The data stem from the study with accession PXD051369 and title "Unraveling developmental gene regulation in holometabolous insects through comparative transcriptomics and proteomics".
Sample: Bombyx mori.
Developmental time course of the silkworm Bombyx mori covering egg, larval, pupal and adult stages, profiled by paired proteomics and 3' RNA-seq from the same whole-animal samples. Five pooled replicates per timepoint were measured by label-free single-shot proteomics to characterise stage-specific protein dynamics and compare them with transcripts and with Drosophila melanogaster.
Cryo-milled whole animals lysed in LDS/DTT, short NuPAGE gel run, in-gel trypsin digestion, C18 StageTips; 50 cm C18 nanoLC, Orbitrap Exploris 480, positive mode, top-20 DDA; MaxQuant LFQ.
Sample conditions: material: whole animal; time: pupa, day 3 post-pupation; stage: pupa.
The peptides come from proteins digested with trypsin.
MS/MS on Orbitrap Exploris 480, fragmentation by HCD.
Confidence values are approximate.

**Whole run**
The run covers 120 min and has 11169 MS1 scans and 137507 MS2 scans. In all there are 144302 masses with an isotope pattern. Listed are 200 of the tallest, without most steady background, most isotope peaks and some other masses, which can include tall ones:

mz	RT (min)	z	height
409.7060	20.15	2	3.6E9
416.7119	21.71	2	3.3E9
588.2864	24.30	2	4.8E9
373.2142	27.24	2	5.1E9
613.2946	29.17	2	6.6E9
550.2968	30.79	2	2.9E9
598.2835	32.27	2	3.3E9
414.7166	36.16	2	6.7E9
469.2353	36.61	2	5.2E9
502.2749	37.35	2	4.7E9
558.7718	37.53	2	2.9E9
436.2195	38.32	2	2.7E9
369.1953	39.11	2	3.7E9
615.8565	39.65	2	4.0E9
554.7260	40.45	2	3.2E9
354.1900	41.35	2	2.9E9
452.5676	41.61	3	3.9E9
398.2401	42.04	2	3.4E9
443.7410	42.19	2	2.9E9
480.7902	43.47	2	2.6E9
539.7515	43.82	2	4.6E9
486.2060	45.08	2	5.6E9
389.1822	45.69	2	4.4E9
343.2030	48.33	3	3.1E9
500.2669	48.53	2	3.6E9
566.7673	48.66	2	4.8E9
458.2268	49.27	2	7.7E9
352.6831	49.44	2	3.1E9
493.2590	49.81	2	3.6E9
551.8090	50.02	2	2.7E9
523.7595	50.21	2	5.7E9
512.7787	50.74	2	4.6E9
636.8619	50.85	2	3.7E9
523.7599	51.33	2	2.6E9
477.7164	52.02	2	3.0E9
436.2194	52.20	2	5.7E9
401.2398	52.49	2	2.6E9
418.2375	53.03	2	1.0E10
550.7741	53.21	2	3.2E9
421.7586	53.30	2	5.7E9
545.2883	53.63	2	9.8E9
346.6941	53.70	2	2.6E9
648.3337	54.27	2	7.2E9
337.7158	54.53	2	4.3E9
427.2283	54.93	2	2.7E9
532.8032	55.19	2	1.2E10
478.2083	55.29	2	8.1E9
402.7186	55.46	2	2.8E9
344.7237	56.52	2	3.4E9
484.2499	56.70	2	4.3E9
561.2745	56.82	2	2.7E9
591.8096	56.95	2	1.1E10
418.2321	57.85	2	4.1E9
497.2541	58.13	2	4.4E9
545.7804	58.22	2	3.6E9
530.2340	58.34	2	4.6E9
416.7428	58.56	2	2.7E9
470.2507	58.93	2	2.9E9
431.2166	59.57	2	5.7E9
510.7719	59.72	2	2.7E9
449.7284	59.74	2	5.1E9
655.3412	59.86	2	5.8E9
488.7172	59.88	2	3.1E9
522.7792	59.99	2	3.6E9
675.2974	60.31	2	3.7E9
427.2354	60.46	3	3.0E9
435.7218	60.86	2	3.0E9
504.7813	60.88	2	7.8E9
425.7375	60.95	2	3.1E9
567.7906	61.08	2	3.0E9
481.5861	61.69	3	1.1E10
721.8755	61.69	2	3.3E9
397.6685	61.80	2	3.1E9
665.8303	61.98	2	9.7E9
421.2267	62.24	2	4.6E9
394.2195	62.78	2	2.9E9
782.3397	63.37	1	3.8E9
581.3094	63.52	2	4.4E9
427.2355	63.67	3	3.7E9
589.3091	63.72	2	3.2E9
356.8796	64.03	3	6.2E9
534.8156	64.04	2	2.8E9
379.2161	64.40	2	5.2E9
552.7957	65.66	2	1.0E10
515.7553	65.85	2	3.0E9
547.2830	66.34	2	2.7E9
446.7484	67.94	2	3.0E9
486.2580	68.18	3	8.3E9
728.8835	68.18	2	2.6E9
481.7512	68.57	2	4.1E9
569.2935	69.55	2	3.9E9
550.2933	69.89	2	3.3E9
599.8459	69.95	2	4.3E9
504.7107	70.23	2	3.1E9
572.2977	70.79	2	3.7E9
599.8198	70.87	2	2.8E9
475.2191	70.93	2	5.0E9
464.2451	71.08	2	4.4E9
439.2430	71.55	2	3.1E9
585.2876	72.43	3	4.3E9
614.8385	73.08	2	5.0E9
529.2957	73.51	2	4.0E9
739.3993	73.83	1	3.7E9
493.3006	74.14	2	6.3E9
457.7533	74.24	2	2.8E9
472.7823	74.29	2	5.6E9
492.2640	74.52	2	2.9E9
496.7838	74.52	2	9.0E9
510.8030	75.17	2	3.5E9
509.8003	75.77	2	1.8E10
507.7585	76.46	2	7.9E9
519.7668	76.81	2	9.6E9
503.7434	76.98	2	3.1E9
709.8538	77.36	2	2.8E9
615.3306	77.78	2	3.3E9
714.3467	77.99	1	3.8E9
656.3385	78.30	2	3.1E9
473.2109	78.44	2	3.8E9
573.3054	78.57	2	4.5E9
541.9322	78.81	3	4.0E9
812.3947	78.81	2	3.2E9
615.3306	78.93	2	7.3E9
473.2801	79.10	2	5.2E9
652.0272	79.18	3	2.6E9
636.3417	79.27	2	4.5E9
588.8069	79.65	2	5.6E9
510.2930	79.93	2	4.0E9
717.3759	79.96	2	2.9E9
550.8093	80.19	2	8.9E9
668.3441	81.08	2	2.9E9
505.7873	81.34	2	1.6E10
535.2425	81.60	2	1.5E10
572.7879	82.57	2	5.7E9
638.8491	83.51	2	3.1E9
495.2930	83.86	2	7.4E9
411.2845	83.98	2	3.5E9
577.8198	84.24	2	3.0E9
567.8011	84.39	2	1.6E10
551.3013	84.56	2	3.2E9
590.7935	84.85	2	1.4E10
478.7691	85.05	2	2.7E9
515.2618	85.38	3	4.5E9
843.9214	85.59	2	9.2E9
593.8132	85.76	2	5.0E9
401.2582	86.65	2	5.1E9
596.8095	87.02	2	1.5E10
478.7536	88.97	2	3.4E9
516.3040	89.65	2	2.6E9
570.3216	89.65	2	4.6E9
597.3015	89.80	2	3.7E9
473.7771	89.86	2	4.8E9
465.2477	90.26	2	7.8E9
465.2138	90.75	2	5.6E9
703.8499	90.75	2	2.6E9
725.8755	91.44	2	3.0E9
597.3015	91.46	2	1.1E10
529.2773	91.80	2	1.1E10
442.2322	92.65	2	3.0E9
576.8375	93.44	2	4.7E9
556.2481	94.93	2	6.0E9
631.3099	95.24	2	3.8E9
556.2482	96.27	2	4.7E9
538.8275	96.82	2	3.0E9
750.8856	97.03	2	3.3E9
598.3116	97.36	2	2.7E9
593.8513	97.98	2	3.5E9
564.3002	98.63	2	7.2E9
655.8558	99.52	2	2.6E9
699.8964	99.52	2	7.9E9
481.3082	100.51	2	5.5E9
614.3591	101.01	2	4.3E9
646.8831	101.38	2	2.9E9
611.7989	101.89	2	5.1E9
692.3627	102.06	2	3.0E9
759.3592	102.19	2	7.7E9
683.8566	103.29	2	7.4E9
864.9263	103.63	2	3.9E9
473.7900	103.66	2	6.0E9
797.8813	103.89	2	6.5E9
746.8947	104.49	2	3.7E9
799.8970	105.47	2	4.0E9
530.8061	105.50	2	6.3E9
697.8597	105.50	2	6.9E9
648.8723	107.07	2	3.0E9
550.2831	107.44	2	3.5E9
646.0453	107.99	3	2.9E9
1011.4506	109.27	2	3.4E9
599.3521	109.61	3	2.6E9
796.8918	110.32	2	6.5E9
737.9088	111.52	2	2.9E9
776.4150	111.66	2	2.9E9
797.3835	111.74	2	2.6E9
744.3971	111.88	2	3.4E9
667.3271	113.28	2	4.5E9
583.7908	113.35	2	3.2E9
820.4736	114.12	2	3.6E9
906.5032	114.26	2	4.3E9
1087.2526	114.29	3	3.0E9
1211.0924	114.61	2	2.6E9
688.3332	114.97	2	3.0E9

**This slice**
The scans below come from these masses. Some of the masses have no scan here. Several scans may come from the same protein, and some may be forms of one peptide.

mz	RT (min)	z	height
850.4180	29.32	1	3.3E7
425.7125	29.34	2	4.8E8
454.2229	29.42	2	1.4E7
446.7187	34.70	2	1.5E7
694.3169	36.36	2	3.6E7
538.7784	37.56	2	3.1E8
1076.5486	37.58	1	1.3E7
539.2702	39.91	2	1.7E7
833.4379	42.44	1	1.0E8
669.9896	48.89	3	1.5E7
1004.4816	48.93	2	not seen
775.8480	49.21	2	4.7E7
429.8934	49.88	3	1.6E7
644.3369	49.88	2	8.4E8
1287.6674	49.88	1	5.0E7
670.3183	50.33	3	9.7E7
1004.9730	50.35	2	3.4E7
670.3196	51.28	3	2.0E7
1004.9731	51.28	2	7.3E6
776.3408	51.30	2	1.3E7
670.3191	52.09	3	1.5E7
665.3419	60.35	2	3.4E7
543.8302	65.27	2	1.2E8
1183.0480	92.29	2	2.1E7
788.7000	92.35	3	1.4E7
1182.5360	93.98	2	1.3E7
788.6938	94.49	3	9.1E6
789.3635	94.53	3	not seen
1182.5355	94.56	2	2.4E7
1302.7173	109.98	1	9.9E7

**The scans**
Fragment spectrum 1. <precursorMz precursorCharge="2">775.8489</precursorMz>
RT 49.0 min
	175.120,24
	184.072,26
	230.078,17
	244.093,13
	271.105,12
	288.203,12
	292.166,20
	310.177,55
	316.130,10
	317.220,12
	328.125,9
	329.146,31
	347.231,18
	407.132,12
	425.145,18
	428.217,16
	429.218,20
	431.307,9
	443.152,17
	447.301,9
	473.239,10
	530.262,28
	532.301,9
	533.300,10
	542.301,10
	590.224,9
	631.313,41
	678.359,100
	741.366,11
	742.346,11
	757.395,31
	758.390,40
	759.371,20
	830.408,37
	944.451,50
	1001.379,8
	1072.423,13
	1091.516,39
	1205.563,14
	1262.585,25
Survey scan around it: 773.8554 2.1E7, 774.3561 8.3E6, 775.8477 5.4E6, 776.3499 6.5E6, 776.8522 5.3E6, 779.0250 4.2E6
Best match: GSGSGNFNAQTGYKY - 99%
From: Putative cuticle protein (BmorCPR15, C0H6K6)
Peaks accounted for: 184.072 is b3-H2O; 271.105 is b4-H2O; 292.166 is y2-H2O; 310.177 is y2; 328.125 is b5-H2O; 443.152 is b6-NH3; 473.239 is y3; 530.262 is y4; 590.224 is b7-NH3; 631.313 is y5; 741.366 is y6-H2O; 742.346 is y6-NH3; 759.371 is y6; 830.408 is y7; 944.451 is y8; 1091.516 is y9; 1205.563 is y10; 1262.585 is y11

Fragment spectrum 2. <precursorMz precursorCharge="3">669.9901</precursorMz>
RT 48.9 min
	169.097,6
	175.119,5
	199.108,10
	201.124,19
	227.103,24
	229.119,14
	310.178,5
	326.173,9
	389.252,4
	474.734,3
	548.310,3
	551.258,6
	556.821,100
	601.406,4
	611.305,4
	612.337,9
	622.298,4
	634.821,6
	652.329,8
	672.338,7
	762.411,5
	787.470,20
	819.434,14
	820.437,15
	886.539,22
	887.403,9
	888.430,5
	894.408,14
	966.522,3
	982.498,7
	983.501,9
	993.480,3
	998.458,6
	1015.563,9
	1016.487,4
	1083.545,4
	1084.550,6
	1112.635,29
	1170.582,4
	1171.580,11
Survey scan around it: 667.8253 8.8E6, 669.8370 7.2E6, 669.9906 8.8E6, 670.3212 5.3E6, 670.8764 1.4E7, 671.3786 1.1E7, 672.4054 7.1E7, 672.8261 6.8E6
Best match: ADAHGVATNGVQSQGSFAYK - 90%
From: Putative cuticle protein (BmorCPR15, C0H6K6)
Peaks accounted for: 310.178 is y2; 551.258 is b6; 622.298 is b7; 672.338 is y6; 894.408 is b10; 993.480 is b11; 998.458 is y9-NH3; 1171.580 is y11
Probable second peptide in the scan: VEPEVGEVINKK (2+), giving 229.119 is b2; 326.173 is b3; 389.252 is y3; 601.406 is y5; 611.305 is b6; 787.470 is y7; 886.539 is y8; 1112.635 is y10

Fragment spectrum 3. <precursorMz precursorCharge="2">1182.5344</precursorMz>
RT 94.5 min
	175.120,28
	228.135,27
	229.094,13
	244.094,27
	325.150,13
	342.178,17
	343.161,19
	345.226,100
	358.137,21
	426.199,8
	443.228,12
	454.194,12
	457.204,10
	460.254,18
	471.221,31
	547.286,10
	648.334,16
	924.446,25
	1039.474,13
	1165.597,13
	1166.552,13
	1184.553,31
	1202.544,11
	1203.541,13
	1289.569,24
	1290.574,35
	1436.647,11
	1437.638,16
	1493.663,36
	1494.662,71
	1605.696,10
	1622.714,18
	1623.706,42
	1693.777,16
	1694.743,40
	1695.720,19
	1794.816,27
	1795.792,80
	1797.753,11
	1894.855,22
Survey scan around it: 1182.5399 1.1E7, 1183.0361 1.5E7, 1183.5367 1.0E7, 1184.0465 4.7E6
Best match: LNNEVTAEGFSYDFETSN(+0.98)GIR - 99%
From: Putative cuticle protein (BmorCPR15, C0H6K6)
Peaks accounted for: 175.120 is y1; 228.135 is b2; 229.094 is int(NN); 244.094 is int(NE); 325.150 is b3-NH3; 342.178 is b3; 343.161 is int(NEV); 345.226 is y3; 358.137 is int(NNE); 443.228 is y4-NH3; 454.194 is b4-NH3; 457.204 is int(NNEV); 460.254 is y4; 471.221 is b4; 547.286 is y5; 648.334 is y6; 924.446 is y8; 1039.474 is y9; 1202.544 is y10; 1203.541 is y10 isotope; 1289.569 is y11; 1290.574 is y11 isotope; 1436.647 is y12; 1437.638 is y12 isotope; 1493.663 is y13; 1622.714 is y14

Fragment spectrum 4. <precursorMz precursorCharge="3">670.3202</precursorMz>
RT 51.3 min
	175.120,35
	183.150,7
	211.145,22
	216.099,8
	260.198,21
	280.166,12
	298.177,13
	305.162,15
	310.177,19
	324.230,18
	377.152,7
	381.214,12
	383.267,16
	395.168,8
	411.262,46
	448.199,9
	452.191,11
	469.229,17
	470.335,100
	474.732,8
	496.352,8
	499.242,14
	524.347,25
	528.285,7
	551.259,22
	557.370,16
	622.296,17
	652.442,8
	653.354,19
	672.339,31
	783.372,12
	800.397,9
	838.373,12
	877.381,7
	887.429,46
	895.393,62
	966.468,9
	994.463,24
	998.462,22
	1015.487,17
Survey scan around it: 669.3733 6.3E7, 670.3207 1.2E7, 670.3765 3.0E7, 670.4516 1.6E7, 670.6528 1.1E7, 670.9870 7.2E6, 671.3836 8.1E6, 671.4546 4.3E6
Compared with scan 2, this peptide measures about 0.99 Da heavier. Recurring here: that scan's b6, b7, y2 and y6. Moved by the same mass: that scan's b10 to 895.393, b11 to 994.463.
Best match: ADAHGVATN(+0.98)GVQSQGSFAYK - 98%
From: Putative cuticle protein (BmorCPR15, C0H6K6)
Peaks accounted for: 216.099 is int(QS); 310.177 is y2; 381.214 is y3; 395.168 is b4; 448.199 is b10²⁺; 452.191 is b5; 499.242 is y9-H2O²⁺; 528.285 is y4; 551.259 is b6; 622.296 is b7; 672.339 is y6; 783.372 is y7-NH3; 800.397 is y7; 838.373 is b9; 877.381 is b10-H2O; 887.429 is y8; 895.393 is b10; 966.468 is a11; 994.463 is b11; 998.462 is y9-NH3; 1015.487 is y9

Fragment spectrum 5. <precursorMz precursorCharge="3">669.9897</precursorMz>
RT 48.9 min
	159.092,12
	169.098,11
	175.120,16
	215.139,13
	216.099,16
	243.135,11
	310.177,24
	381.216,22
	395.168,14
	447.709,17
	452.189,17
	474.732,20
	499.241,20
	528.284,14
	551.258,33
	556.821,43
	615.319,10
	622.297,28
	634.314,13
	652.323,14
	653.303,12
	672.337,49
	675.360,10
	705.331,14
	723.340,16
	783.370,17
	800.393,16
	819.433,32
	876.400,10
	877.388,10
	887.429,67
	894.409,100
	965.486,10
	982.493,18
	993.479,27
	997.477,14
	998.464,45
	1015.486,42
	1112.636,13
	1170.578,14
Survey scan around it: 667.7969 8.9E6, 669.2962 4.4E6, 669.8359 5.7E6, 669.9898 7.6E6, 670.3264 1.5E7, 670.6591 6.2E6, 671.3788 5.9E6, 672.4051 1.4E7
The same precursor as scan 2 and at about the same time. Recurring here: that scan's b6, b7, b10, b11, y2 and y6.
Best match: ADAHGVATNGVQSQGSFAYK - 99%
From: Putative cuticle protein (BmorCPR15, C0H6K6)
Peaks accounted for: 216.099 is int(TN); 310.177 is y2; 381.216 is y3; 395.168 is b4; 447.709 is b10²⁺; 452.189 is b5; 499.241 is y9-H2O²⁺; 528.284 is y4; 551.258 is b6; 615.319 is y5; 622.297 is b7; 634.314 is y12-H2O²⁺; 672.337 is y6; 705.331 is b8-H2O; 723.340 is b8; 783.370 is y7-NH3; 800.393 is y7; 876.400 is b10-H2O; 877.388 is b10-NH3; 887.429 is y8; 894.409 is b10; 965.486 is a11; 993.479 is b11; 997.477 is y9-H2O; 998.464 is y9-NH3; 1015.486 is y9

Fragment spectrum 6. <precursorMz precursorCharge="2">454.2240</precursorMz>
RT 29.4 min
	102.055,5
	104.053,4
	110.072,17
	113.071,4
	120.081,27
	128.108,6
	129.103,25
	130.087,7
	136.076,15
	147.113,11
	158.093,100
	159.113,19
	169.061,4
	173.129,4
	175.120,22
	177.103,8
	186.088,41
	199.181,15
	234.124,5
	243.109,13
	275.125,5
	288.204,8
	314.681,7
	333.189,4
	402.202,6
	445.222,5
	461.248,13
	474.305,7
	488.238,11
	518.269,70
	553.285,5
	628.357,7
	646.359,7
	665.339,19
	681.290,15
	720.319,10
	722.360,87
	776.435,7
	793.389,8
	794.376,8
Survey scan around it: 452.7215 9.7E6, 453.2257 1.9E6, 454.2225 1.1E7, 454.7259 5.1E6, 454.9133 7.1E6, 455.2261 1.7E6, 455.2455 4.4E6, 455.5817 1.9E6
Best match: (+57.02)-GAGFGGAASR - 70%
From: Putative cuticle protein (BmorCPR15, C0H6K6), if the peptide is right
Peaks accounted for: 120.081 is immonium F; 158.093 is a2; 175.120 is y1; 186.088 is b2; 243.109 is b3; 333.189 is y3; 445.222 is parent-H2O²⁺; 461.248 is y5; 518.269 is y6; 665.339 is y7; 722.360 is y8

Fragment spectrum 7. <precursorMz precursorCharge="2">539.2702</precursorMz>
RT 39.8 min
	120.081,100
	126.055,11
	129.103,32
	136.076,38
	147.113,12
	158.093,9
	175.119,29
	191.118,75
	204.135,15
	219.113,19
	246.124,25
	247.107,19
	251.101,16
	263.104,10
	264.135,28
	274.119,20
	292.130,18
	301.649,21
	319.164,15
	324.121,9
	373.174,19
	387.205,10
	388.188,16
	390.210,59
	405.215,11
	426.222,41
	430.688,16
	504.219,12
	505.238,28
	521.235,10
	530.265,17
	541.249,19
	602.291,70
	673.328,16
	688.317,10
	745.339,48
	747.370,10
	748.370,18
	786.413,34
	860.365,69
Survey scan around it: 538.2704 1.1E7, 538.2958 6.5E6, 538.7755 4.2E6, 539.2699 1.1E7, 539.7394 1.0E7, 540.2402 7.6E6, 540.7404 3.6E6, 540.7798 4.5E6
Best match: QYLAPN(+0.98)AGSR - 99%
From: Putative cuticle protein (BmorCPR15, C0H6K6)
Peaks accounted for: 136.076 is immonium Y; 158.093 is y1-NH3; 175.119 is y1; 264.135 is a2; 274.119 is b2-H2O; 292.130 is b2; 301.649 is y6²⁺; 387.205 is b3-H2O; 388.188 is b3-NH3; 390.210 is y4; 405.215 is b3; 505.238 is y5; 530.265 is parent-H2O²⁺; 602.291 is y6; 673.328 is y7; 786.413 is y8

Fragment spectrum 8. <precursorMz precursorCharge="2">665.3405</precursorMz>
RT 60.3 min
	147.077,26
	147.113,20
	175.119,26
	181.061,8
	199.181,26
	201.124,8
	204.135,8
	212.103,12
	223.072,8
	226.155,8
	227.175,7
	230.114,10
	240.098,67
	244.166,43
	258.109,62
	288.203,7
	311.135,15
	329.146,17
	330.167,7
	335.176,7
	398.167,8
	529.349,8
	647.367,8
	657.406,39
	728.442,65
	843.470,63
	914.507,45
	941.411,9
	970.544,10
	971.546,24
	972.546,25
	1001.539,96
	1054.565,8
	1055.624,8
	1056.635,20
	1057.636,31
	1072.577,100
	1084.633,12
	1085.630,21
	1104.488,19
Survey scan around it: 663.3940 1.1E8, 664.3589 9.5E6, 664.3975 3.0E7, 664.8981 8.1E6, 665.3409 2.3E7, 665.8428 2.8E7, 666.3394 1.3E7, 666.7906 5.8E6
Best match: (+42.01)-SQASADAGAQILR - 80%
From: Putative cuticle protein (BmorCPR15, C0H6K6), if the peptide is right
Peaks accounted for: 175.119 is y1; 199.181 is int(IL-CO); 227.175 is int(IL); 230.114 is a2; 240.098 is b2-H2O; 258.109 is b2; 288.203 is y2; 311.135 is b3-H2O; 329.146 is b3; 398.167 is b4-H2O; 529.349 is y4; 657.406 is y6; 728.442 is y7; 843.470 is y8; 914.507 is y9; 1001.539 is y10; 1054.565 is y11-H2O; 1072.577 is y11

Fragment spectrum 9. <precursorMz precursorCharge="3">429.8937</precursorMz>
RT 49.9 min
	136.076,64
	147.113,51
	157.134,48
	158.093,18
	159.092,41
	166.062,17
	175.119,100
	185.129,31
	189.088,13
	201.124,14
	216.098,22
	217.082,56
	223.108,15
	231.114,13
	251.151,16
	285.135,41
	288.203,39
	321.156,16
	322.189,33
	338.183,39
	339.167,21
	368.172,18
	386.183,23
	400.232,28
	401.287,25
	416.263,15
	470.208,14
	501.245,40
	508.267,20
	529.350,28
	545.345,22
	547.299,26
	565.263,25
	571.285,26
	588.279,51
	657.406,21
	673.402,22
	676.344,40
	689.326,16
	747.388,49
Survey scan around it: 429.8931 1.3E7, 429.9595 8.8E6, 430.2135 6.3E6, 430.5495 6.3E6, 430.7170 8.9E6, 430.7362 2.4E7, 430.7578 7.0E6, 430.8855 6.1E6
Best match: SQASADAGAQILR - 99%
From: Putative cuticle protein (BmorCPR15, C0H6K6)
Peaks accounted for: 158.093 is y1-NH3; 175.119 is y1; 216.098 is b2; 288.203 is y2; 401.287 is y3; 529.350 is y4; 657.406 is y6

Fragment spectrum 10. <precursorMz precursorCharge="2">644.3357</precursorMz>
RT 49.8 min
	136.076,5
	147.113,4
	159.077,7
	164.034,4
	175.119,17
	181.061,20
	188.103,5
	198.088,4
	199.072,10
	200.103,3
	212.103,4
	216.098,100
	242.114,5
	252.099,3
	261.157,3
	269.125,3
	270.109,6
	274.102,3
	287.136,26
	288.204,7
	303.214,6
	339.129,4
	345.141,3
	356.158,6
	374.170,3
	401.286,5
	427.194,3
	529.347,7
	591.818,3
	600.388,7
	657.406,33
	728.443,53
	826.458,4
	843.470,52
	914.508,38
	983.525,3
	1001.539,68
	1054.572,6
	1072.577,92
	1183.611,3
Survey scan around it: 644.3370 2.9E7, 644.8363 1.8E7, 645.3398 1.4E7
The same neutral mass as scan 9, in a different charge state and at about the same time. The peaks in common include that scan's b2, y1, y2, y3, y4 and y6.
Best match: SQASADAGAQILR - 99%
From: Putative cuticle protein (BmorCPR15, C0H6K6)
Peaks accounted for: 159.077 is int(AS); 175.119 is y1; 188.103 is a2; 198.088 is b2-H2O; 199.072 is b2-NH3; 200.103 is int(QA); 216.098 is b2; 269.125 is b3-H2O; 270.109 is b3-NH3; 274.102 is int(SAD); 287.136 is b3; 288.204 is y2; 345.141 is int(ASAD); 356.158 is b4-H2O; 374.170 is b4; 401.286 is y3; 427.194 is b5-H2O; 529.347 is y4; 591.818 is y12-H2O²⁺; 600.388 is y5; 657.406 is y6; 728.443 is y7; 843.470 is y8; 914.508 is y9; 983.525 is y10-H2O; 1001.539 is y10; 1054.572 is y11-H2O; 1072.577 is y11; 1183.611 is y12-NH3

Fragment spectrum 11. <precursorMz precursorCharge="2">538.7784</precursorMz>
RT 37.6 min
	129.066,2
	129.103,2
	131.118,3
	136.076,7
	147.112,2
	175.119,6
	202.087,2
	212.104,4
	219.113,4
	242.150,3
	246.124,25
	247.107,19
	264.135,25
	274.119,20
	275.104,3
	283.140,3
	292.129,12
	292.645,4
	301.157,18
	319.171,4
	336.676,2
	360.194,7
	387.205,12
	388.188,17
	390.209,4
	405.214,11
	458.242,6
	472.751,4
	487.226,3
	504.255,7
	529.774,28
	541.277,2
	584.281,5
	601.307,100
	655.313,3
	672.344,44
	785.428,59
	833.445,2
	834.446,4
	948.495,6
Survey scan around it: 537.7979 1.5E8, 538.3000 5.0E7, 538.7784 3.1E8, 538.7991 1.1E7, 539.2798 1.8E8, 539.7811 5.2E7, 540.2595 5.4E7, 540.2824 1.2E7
Against scan 7, the neutral mass is about 0.98 Da lighter. Recurring here: that scan's b2, b3, y1 and y4. Moved by the same mass, divided by the ion's charge: that scan's y5 to 504.255, y6 to 601.307, y6²⁺ to 301.157, y7 to 672.344, y8 to 785.428.
Best match: QYLAPNAGSR - 99%
From: Putative cuticle protein (BmorCPR15, C0H6K6)
Peaks accounted for: 129.066 is int(AG); 136.076 is immonium Y; 175.119 is y1; 212.104 is int(PN); 264.135 is a2; 274.119 is b2-H2O; 275.104 is b2-NH3; 283.140 is int(APN); 292.129 is b2; 292.645 is y6-NH3²⁺; 301.157 is y6²⁺; 319.171 is y3; 336.676 is y7²⁺; 387.205 is b3-H2O; 388.188 is b3-NH3; 390.209 is y4; 405.214 is b3; 458.242 is b4-H2O; 487.226 is y5-NH3; 504.255 is y5; 529.774 is parent-H2O²⁺; 584.281 is y6-NH3; 601.307 is y6; 655.313 is y7-NH3; 672.344 is y7; 785.428 is y8; 948.495 is y9

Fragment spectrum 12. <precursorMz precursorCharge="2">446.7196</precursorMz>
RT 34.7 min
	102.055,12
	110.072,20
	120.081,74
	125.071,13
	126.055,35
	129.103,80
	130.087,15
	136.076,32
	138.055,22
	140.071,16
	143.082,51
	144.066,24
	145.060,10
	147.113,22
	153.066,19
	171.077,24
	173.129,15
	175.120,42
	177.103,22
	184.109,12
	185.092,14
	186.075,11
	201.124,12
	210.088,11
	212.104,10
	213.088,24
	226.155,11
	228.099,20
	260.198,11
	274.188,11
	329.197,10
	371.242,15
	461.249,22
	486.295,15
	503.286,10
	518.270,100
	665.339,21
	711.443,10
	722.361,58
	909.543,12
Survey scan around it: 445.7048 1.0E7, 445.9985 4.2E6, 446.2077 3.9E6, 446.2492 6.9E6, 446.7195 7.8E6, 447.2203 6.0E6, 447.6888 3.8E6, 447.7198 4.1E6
Best match: (+42.01)-GAGFGGAASR - 75%
From: Putative cuticle protein (BmorCPR15, C0H6K6), if the peptide is right
Peaks accounted for: 120.081 is immonium F; 143.082 is a2; 153.066 is b2-H2O; 171.077 is b2; 175.120 is y1; 210.088 is b3-H2O; 228.099 is b3; 461.249 is y5; 518.270 is y6; 665.339 is y7; 722.361 is y8

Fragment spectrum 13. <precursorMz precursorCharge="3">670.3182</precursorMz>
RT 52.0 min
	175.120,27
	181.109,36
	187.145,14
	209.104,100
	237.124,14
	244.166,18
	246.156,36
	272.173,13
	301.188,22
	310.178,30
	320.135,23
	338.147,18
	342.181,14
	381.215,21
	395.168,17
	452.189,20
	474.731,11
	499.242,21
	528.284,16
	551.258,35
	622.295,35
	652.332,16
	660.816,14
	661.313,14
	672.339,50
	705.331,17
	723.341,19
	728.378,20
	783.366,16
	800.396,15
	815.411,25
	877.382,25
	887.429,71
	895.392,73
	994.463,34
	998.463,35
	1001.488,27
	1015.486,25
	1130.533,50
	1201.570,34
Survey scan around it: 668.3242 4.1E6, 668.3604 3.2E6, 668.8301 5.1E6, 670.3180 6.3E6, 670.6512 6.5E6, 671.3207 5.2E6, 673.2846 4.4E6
The same precursor as scan 4. The peaks in common include scan 4's b11, y2, y3, y4, y6, y7, y8 and y9.
Best match: ADAHGVATN(+0.98)GVQSQGSFAYK - 95%
From: Putative cuticle protein (BmorCPR15, C0H6K6)
Peaks accounted for: 181.109 is int(AH-CO); 209.104 is int(AH); 310.178 is y2; 381.215 is y3; 395.168 is b4; 452.189 is b5; 499.242 is y9-H2O²⁺; 528.284 is y4; 551.258 is b6; 622.295 is b7; 672.339 is y6; 705.331 is b8-H2O; 723.341 is b8; 783.366 is y7-NH3; 800.396 is y7; 877.382 is b10-H2O; 887.429 is y8; 895.392 is b10; 994.463 is b11; 998.463 is y9-NH3; 1015.486 is y9

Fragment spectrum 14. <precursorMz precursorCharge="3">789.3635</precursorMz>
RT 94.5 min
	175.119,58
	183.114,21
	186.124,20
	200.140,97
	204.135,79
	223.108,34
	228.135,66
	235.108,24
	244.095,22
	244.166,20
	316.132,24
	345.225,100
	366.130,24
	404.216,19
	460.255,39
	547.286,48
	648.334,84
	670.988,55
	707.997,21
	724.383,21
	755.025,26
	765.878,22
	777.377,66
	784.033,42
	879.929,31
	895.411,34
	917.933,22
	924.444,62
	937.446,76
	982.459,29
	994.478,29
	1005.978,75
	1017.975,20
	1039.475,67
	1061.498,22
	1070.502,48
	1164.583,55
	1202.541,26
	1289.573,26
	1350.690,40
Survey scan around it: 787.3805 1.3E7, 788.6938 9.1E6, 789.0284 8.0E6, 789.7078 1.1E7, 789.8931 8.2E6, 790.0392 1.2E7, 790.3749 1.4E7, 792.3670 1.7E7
Best match: none found

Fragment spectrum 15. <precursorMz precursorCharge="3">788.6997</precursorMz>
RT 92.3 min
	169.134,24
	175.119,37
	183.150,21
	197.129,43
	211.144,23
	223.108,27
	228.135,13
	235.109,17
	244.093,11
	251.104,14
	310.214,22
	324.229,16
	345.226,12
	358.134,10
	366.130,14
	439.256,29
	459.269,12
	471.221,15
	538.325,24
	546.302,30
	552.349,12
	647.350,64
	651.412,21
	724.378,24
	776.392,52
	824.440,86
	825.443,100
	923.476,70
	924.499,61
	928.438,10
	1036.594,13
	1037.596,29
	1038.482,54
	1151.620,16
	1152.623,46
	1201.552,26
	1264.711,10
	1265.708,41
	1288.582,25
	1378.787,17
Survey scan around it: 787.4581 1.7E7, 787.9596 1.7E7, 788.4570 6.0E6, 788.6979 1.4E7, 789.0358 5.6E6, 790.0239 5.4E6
Best match: LNNEVTAEGFSYDFETSNGIR selected as M+1 - 99%
From: Putative cuticle protein (BmorCPR15, C0H6K6)
Peaks accounted for: 175.119 is y1; 228.135 is b2; 345.226 is y3; 358.134 is int(NNE); 366.130 is int(SYD); 459.269 is y4; 471.221 is b4; 546.302 is y5; 647.350 is y6; 776.392 is y7; 928.438 is b9; 1038.482 is y9; 1201.552 is y10; 1288.582 is y11

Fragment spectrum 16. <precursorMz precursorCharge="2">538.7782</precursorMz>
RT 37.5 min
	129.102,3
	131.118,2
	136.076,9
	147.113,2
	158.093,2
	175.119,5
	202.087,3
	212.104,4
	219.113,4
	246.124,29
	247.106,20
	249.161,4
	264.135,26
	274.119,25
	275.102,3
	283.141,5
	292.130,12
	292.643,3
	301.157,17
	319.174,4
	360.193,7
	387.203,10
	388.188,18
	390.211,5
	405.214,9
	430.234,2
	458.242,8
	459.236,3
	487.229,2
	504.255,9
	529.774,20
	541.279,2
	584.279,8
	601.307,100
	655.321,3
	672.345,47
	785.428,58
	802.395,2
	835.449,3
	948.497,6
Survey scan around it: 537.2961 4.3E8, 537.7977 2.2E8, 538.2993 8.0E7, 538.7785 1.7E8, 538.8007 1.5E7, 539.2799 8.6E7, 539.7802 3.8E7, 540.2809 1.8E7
Same precursor as scan 11 and at about the same time. The peaks in common include that scan's y3, y4, y5, y6, y6²⁺, y7, y8 and y9.
Best match: QYLAPNAGSR - 99%
From: Putative cuticle protein (BmorCPR15, C0H6K6)
Peaks accounted for: 136.076 is immonium Y; 158.093 is y1-NH3; 175.119 is y1; 212.104 is int(PN); 264.135 is a2; 274.119 is b2-H2O; 275.102 is b2-NH3; 283.141 is int(APN); 292.130 is b2; 292.643 is y6-NH3²⁺; 301.157 is y6²⁺; 319.174 is y3; 387.203 is b3-H2O; 388.188 is b3-NH3; 390.211 is y4; 405.214 is b3; 458.242 is b4-H2O; 487.229 is y5-NH3; 504.255 is y5; 529.774 is parent-H2O²⁺; 584.279 is y6-NH3; 601.307 is y6; 655.321 is y7-NH3; 672.345 is y7; 785.428 is y8; 948.497 is y9

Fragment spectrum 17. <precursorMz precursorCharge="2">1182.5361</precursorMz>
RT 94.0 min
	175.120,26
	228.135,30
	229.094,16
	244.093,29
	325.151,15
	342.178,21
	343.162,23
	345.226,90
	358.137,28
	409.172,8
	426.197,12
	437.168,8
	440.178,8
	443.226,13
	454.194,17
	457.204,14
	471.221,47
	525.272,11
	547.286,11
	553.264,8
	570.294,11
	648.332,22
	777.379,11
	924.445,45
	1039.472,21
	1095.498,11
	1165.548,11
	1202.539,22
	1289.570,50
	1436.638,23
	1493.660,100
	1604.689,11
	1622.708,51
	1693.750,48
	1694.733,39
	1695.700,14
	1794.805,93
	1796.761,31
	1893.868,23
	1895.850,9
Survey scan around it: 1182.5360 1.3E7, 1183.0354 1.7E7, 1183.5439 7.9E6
The same precursor as scan 3. Shared peaks include that scan's y6, y8, y9, y10, y11, y12, y13 and y14.
Best match: LNNEVTAEGFSYDFETSN(+0.98)GIR - 98%
From: Putative cuticle protein (BmorCPR15, C0H6K6)
Peaks accounted for: 175.120 is y1; 228.135 is b2; 229.094 is int(NN); 244.093 is int(NE); 325.151 is b3-NH3; 342.178 is b3; 343.162 is int(NEV); 345.226 is y3; 358.137 is int(NNE); 443.226 is y4-NH3; 454.194 is b4-NH3; 457.204 is int(NNEV); 471.221 is b4; 547.286 is y5; 553.264 is b5-NH3; 570.294 is b5; 648.332 is y6; 777.379 is y7; 924.445 is y8; 1039.472 is y9; 1202.539 is y10; 1289.570 is y11; 1436.638 is y12; 1493.660 is y13; 1604.689 is y14-H2O; 1622.708 is y14; 1693.750 is y15; 1893.868 is y17

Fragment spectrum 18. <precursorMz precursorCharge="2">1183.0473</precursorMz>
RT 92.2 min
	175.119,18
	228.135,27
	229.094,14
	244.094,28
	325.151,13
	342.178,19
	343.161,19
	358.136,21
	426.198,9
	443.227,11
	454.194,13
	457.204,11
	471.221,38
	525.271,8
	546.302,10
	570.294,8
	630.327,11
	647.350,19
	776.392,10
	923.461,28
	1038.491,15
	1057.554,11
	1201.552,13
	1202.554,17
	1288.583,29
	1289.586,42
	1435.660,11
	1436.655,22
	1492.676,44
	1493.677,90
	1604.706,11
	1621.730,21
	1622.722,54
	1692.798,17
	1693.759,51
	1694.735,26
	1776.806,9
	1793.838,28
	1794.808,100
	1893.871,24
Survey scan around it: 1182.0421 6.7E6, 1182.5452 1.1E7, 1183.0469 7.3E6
Best match: LNNEVTAEGFSYDFETSNGIR selected as M+2 - 99%
From: Putative cuticle protein (BmorCPR15, C0H6K6)
Peaks accounted for: 175.119 is y1; 228.135 is b2; 325.151 is b3-NH3; 342.178 is b3; 343.161 is int(NEV); 358.136 is int(NNE); 443.227 is a4; 454.194 is b4-NH3; 457.204 is int(NNEV); 471.221 is b4; 546.302 is y5; 570.294 is b5; 630.327 is y6-NH3; 647.350 is y6; 776.392 is y7; 923.461 is y8; 1038.491 is y9; 1201.552 is y10; 1202.554 is y10 isotope; 1288.583 is y11; 1289.586 is y11 isotope; 1435.660 is y12; 1436.655 is y12 isotope; 1492.676 is y13; 1493.677 is y13 isotope; 1604.706 is y14-NH3; 1621.730 is y14; 1622.722 is y14 isotope

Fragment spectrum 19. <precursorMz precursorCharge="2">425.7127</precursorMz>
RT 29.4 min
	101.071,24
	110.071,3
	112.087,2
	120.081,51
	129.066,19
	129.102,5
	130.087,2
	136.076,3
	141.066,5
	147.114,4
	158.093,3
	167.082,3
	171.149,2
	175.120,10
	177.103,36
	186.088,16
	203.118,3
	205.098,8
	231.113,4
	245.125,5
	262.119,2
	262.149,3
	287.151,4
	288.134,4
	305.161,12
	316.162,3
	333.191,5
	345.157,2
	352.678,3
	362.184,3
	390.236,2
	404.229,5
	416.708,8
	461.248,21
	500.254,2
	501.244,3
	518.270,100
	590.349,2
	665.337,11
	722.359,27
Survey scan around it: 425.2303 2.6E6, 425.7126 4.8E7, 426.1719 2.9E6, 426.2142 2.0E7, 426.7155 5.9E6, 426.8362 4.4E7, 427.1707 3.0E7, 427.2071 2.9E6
Best match: GAGFGGAASR - 99%
From: Putative cuticle protein (BmorCPR15, C0H6K6)
Peaks accounted for: 101.071 is a2; 112.087 is immonium R-NH3; 120.081 is immonium F; 129.066 is b2; 158.093 is a3; 175.120 is y1; 177.103 is int(GF-CO); 186.088 is b3; 205.098 is int(GF); 245.125 is y2-NH3; 262.119 is int(GFG); 262.149 is y2; 316.162 is y3-NH3; 333.191 is y3; 352.678 is y8-H2O²⁺; 404.229 is y4; 416.708 is parent-H2O²⁺; 461.248 is y5; 500.254 is y6-H2O; 501.244 is y6-NH3; 518.270 is y6; 665.337 is y7; 722.359 is y8

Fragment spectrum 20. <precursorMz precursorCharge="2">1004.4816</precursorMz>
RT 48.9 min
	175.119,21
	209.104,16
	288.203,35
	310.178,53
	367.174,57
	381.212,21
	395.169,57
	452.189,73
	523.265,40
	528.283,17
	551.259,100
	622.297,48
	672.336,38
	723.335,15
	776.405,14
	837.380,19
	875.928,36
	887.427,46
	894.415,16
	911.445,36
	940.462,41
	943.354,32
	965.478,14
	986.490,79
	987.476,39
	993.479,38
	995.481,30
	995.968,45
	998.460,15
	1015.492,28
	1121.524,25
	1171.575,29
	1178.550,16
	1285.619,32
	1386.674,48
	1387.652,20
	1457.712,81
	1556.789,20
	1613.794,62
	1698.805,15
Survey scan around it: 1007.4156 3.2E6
Same neutral mass as scan 2, at another charge and at about the same time. Shared peaks include that scan's b6, b7, b10, b11, y2, y6 and y11.
Best match: ADAHGVATNGVQSQGSFAYK - 99%
From: Putative cuticle protein (BmorCPR15, C0H6K6)
Peaks accounted for: 209.104 is int(AH); 310.178 is y2; 367.174 is a4; 381.212 is y3; 395.169 is b4; 452.189 is b5; 523.265 is a6; 528.283 is y4; 551.259 is b6; 622.297 is b7; 672.336 is y6; 723.335 is b8; 837.380 is b9; 875.928 is y17²⁺; 887.427 is y8; 894.415 is b10; 911.445 is y18²⁺; 965.478 is a11; 993.479 is b11; 995.481 is parent-H2O²⁺; 995.968 is parent-NH3²⁺; 998.460 is y9-NH3; 1015.492 is y9; 1121.524 is b12; 1171.575 is y11; 1285.619 is y12; 1386.674 is y13; 1457.712 is y14; 1556.789 is y15; 1613.794 is y16; 1698.805 is b18

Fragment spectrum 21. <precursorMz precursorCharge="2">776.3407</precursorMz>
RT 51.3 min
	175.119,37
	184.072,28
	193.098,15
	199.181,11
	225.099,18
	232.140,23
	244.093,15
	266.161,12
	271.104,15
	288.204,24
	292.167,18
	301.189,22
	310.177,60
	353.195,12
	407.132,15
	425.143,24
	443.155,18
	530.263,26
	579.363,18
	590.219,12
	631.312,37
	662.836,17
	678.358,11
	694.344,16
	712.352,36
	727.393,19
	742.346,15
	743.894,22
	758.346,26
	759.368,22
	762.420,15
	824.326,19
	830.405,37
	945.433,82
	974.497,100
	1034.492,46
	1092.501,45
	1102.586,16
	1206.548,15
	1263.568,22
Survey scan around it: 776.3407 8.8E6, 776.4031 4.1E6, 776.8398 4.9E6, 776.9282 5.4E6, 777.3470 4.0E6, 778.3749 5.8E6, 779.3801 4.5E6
Compared with scan 1, this peptide measures about 0.98 Da heavier. Recurring here: scan 1's y2, y4, y5, y6 and y7. Moved by the same mass: scan 1's y8 to 945.433, y9 to 1092.501, y10 to 1206.548, y11 to 1263.568.
Best match: GSGSGNFN(+0.98)AQTGYKY - 99%
From: Putative cuticle protein (BmorCPR15, C0H6K6)
Peaks accounted for: 184.072 is b3-H2O; 271.104 is b4-H2O; 292.167 is y2-H2O; 310.177 is y2; 443.155 is b6-NH3; 530.263 is y4; 590.219 is b7-NH3; 631.312 is y5; 742.346 is y6-NH3; 759.368 is y6; 830.405 is y7; 945.433 is y8; 1092.501 is y9; 1206.548 is y10; 1263.568 is y11

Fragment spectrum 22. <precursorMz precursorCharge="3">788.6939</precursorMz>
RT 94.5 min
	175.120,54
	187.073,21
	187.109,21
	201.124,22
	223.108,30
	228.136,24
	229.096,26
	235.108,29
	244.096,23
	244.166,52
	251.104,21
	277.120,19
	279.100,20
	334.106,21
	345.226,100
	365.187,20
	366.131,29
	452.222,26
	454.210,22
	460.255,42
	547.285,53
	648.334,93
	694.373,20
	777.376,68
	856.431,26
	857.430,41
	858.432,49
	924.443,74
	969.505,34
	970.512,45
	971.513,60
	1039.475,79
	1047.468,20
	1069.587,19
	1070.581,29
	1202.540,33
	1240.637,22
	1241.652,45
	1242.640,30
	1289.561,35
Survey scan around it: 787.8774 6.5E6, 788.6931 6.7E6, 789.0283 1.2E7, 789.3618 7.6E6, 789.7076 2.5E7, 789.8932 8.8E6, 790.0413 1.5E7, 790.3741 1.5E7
Same neutral mass as scan 17, at another charge. Recurring here: scan 17's y3, y5, y6, y7, y8, y9, y10 and y11.
Best match: LNNEVTAEGFSYDFETSN(+0.98)GIR - 99%
From: Putative cuticle protein (BmorCPR15, C0H6K6)
Peaks accounted for: 175.120 is y1; 187.073 is int(EG); 201.124 is int(VT); 223.108 is int(SY-CO); 228.136 is b2; 229.096 is int(NN); 235.108 is int(FS); 244.096 is int(NE); 251.104 is int(SY); 277.120 is int(FE); 279.100 is int(YD); 345.226 is y3; 366.131 is int(SYD); 454.210 is y8-NH3²⁺; 460.255 is y4; 547.285 is y5; 648.334 is y6; 777.376 is y7; 924.443 is y8; 1039.475 is y9; 1202.540 is y10; 1289.561 is y11

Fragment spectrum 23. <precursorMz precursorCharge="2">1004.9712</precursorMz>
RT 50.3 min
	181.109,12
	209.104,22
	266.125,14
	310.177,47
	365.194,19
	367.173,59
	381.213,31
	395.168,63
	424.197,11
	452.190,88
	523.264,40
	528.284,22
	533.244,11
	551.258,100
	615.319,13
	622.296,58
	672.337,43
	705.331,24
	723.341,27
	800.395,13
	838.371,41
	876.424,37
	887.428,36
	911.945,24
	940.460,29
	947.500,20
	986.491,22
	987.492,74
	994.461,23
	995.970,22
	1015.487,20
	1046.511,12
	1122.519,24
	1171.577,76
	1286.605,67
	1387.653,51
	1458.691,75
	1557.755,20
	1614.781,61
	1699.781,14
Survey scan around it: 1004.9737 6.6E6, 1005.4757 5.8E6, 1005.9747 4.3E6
Same neutral mass as scan 13, in a different charge state, but 2 min earlier. Recurring here: that scan's b11, y2, y3, y4, y6, y7, y8 and y9.
Best match: ADAHGVATN(+0.98)GVQSQGSFAYK - 99%
From: Putative cuticle protein (BmorCPR15, C0H6K6)
Peaks accounted for: 181.109 is int(AH-CO); 209.104 is int(AH); 266.125 is int(AHG); 310.177 is y2; 365.194 is int(AHGV); 367.173 is a4; 381.213 is y3; 395.168 is b4; 424.197 is a5; 452.190 is b5; 523.264 is a6; 528.284 is y4; 533.244 is b6-H2O; 551.258 is b6; 615.319 is y5; 622.296 is b7; 672.337 is y6; 705.331 is b8-H2O; 723.341 is b8; 800.395 is y7; 838.371 is b9; 876.424 is y17²⁺; 887.428 is y8; 911.945 is y18²⁺; 994.461 is b11; 995.970 is parent-H2O²⁺; 1015.487 is y9; 1122.519 is b12; 1171.577 is y11; 1286.605 is y12; 1387.653 is y13; 1458.691 is y14; 1557.755 is y15; 1614.781 is y16; 1699.781 is b18

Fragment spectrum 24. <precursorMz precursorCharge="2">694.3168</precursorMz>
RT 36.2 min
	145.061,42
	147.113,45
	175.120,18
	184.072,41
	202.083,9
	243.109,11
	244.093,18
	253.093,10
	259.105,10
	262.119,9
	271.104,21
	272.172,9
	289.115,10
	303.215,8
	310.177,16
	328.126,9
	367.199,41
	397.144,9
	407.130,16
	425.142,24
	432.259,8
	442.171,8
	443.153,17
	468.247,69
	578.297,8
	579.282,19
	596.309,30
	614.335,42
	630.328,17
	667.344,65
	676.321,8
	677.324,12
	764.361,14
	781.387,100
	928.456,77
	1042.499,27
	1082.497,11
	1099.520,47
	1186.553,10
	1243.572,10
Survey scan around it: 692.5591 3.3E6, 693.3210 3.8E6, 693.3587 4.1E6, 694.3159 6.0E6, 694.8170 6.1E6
Relative to scan 1, the neutral mass is about 163.06 Da lighter. Shifted by that mass: that scan's y2 to 147.113 (y1 here), y3 to 310.177 (y2 here), y4 to 367.199 (y3 here), y5 to 468.247 (y4 here), y6 to 596.309 (y5 here).
Best match: GSGSGNFNAQTGYK - 99%
From: Putative cuticle protein (BmorCPR15, C0H6K6)
Peaks accounted for: 145.061 is b2; 147.113 is y1; 184.072 is b3-H2O; 202.083 is b3; 259.105 is int(SGN); 262.119 is int(NF); 271.104 is b4-H2O; 289.115 is b4; 310.177 is y2; 328.126 is b5-H2O; 367.199 is y3; 442.171 is b6-H2O; 443.153 is b6-NH3; 468.247 is y4; 578.297 is y5-H2O; 579.282 is y5-NH3; 596.309 is y5; 667.344 is y6; 764.361 is y7-NH3; 781.387 is y7; 928.456 is y8; 1042.499 is y9; 1082.497 is y10-NH3; 1099.520 is y10; 1186.553 is y11; 1243.572 is y12

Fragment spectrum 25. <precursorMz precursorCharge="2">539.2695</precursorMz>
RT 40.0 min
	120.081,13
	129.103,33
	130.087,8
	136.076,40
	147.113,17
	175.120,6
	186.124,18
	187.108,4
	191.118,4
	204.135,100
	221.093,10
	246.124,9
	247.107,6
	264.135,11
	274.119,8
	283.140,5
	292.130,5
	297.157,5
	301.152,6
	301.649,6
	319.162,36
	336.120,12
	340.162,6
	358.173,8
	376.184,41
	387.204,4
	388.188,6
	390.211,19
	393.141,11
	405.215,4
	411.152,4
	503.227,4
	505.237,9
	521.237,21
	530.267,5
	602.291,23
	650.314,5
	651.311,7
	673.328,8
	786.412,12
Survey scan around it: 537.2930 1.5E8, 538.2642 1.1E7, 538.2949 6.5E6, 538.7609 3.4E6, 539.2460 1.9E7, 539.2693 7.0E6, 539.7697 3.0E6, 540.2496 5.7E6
Same precursor as scan 7 and at about the same time. The peaks in common include scan 7's b3, y1, y4, y5, y6, y6²⁺, y7 and y8.
Best match: QYLAPN(+0.98)AGSR - 99%
From: Putative cuticle protein (BmorCPR15, C0H6K6)
Peaks accounted for: 136.076 is immonium Y; 175.120 is y1; 264.135 is a2; 274.119 is b2-H2O; 292.130 is b2; 301.649 is y6²⁺; 387.204 is b3-H2O; 388.188 is b3-NH3; 390.211 is y4; 405.215 is b3; 505.237 is y5; 530.267 is parent-H2O²⁺; 602.291 is y6; 673.328 is y7; 786.412 is y8

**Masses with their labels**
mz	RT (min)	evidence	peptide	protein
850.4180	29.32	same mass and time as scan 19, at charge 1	GAGFGGAASR	BmorCPR15
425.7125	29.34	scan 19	GAGFGGAASR	BmorCPR15
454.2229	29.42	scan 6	(+57.02)-GAGFGGAASR (uncertain)	BmorCPR15, if the peptide is right
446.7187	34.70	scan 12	(+42.01)-GAGFGGAASR (uncertain)	BmorCPR15, if the peptide is right
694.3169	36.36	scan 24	GSGSGNFNAQTGYK	BmorCPR15
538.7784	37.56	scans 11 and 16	QYLAPNAGSR	BmorCPR15
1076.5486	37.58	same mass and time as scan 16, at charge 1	QYLAPNAGSR	BmorCPR15
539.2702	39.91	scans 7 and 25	QYLAPN(+0.98)AGSR	BmorCPR15
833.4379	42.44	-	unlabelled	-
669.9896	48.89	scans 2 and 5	ADAHGVATNGVQSQGSFAYK	BmorCPR15
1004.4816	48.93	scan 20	ADAHGVATNGVQSQGSFAYK	BmorCPR15
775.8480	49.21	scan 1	GSGSGNFNAQTGYKY	BmorCPR15
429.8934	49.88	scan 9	SQASADAGAQILR	BmorCPR15
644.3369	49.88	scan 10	SQASADAGAQILR	BmorCPR15
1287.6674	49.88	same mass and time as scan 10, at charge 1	SQASADAGAQILR	BmorCPR15
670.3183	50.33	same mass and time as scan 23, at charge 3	ADAHGVATN(+0.98)GVQSQGSFAYK	BmorCPR15
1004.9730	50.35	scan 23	ADAHGVATN(+0.98)GVQSQGSFAYK	BmorCPR15
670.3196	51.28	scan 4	ADAHGVATN(+0.98)GVQSQGSFAYK	BmorCPR15
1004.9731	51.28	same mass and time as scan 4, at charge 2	ADAHGVATN(+0.98)GVQSQGSFAYK	BmorCPR15
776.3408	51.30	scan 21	GSGSGNFN(+0.98)AQTGYKY	BmorCPR15
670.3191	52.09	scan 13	ADAHGVATN(+0.98)GVQSQGSFAYK	BmorCPR15
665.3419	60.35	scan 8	(+42.01)-SQASADAGAQILR (uncertain)	BmorCPR15, if the peptide is right
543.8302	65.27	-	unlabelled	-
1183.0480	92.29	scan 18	LNNEVTAEGFSYDFETSNGIR selected as M+2	BmorCPR15
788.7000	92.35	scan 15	LNNEVTAEGFSYDFETSNGIR selected as M+1	BmorCPR15
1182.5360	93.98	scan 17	LNNEVTAEGFSYDFETSN(+0.98)GIR	BmorCPR15
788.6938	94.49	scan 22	LNNEVTAEGFSYDFETSN(+0.98)GIR	BmorCPR15
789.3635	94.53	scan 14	unlabelled	-
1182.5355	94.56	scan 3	LNNEVTAEGFSYDFETSN(+0.98)GIR	BmorCPR15
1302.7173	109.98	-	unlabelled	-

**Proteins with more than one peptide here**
- Scans 1, 2, 3, 4, 5, 7, 9, 10, 11, 13, 15, 16, 17, 18, 19, 20, 21, 22, 23, 24 and 25: 7 peptides of Putative cuticle protein (BmorCPR15, C0H6K6). These scans cover residues 76-129 and 246-280 of its 280 residues. Scans 6, 8 and 12 may belong here too.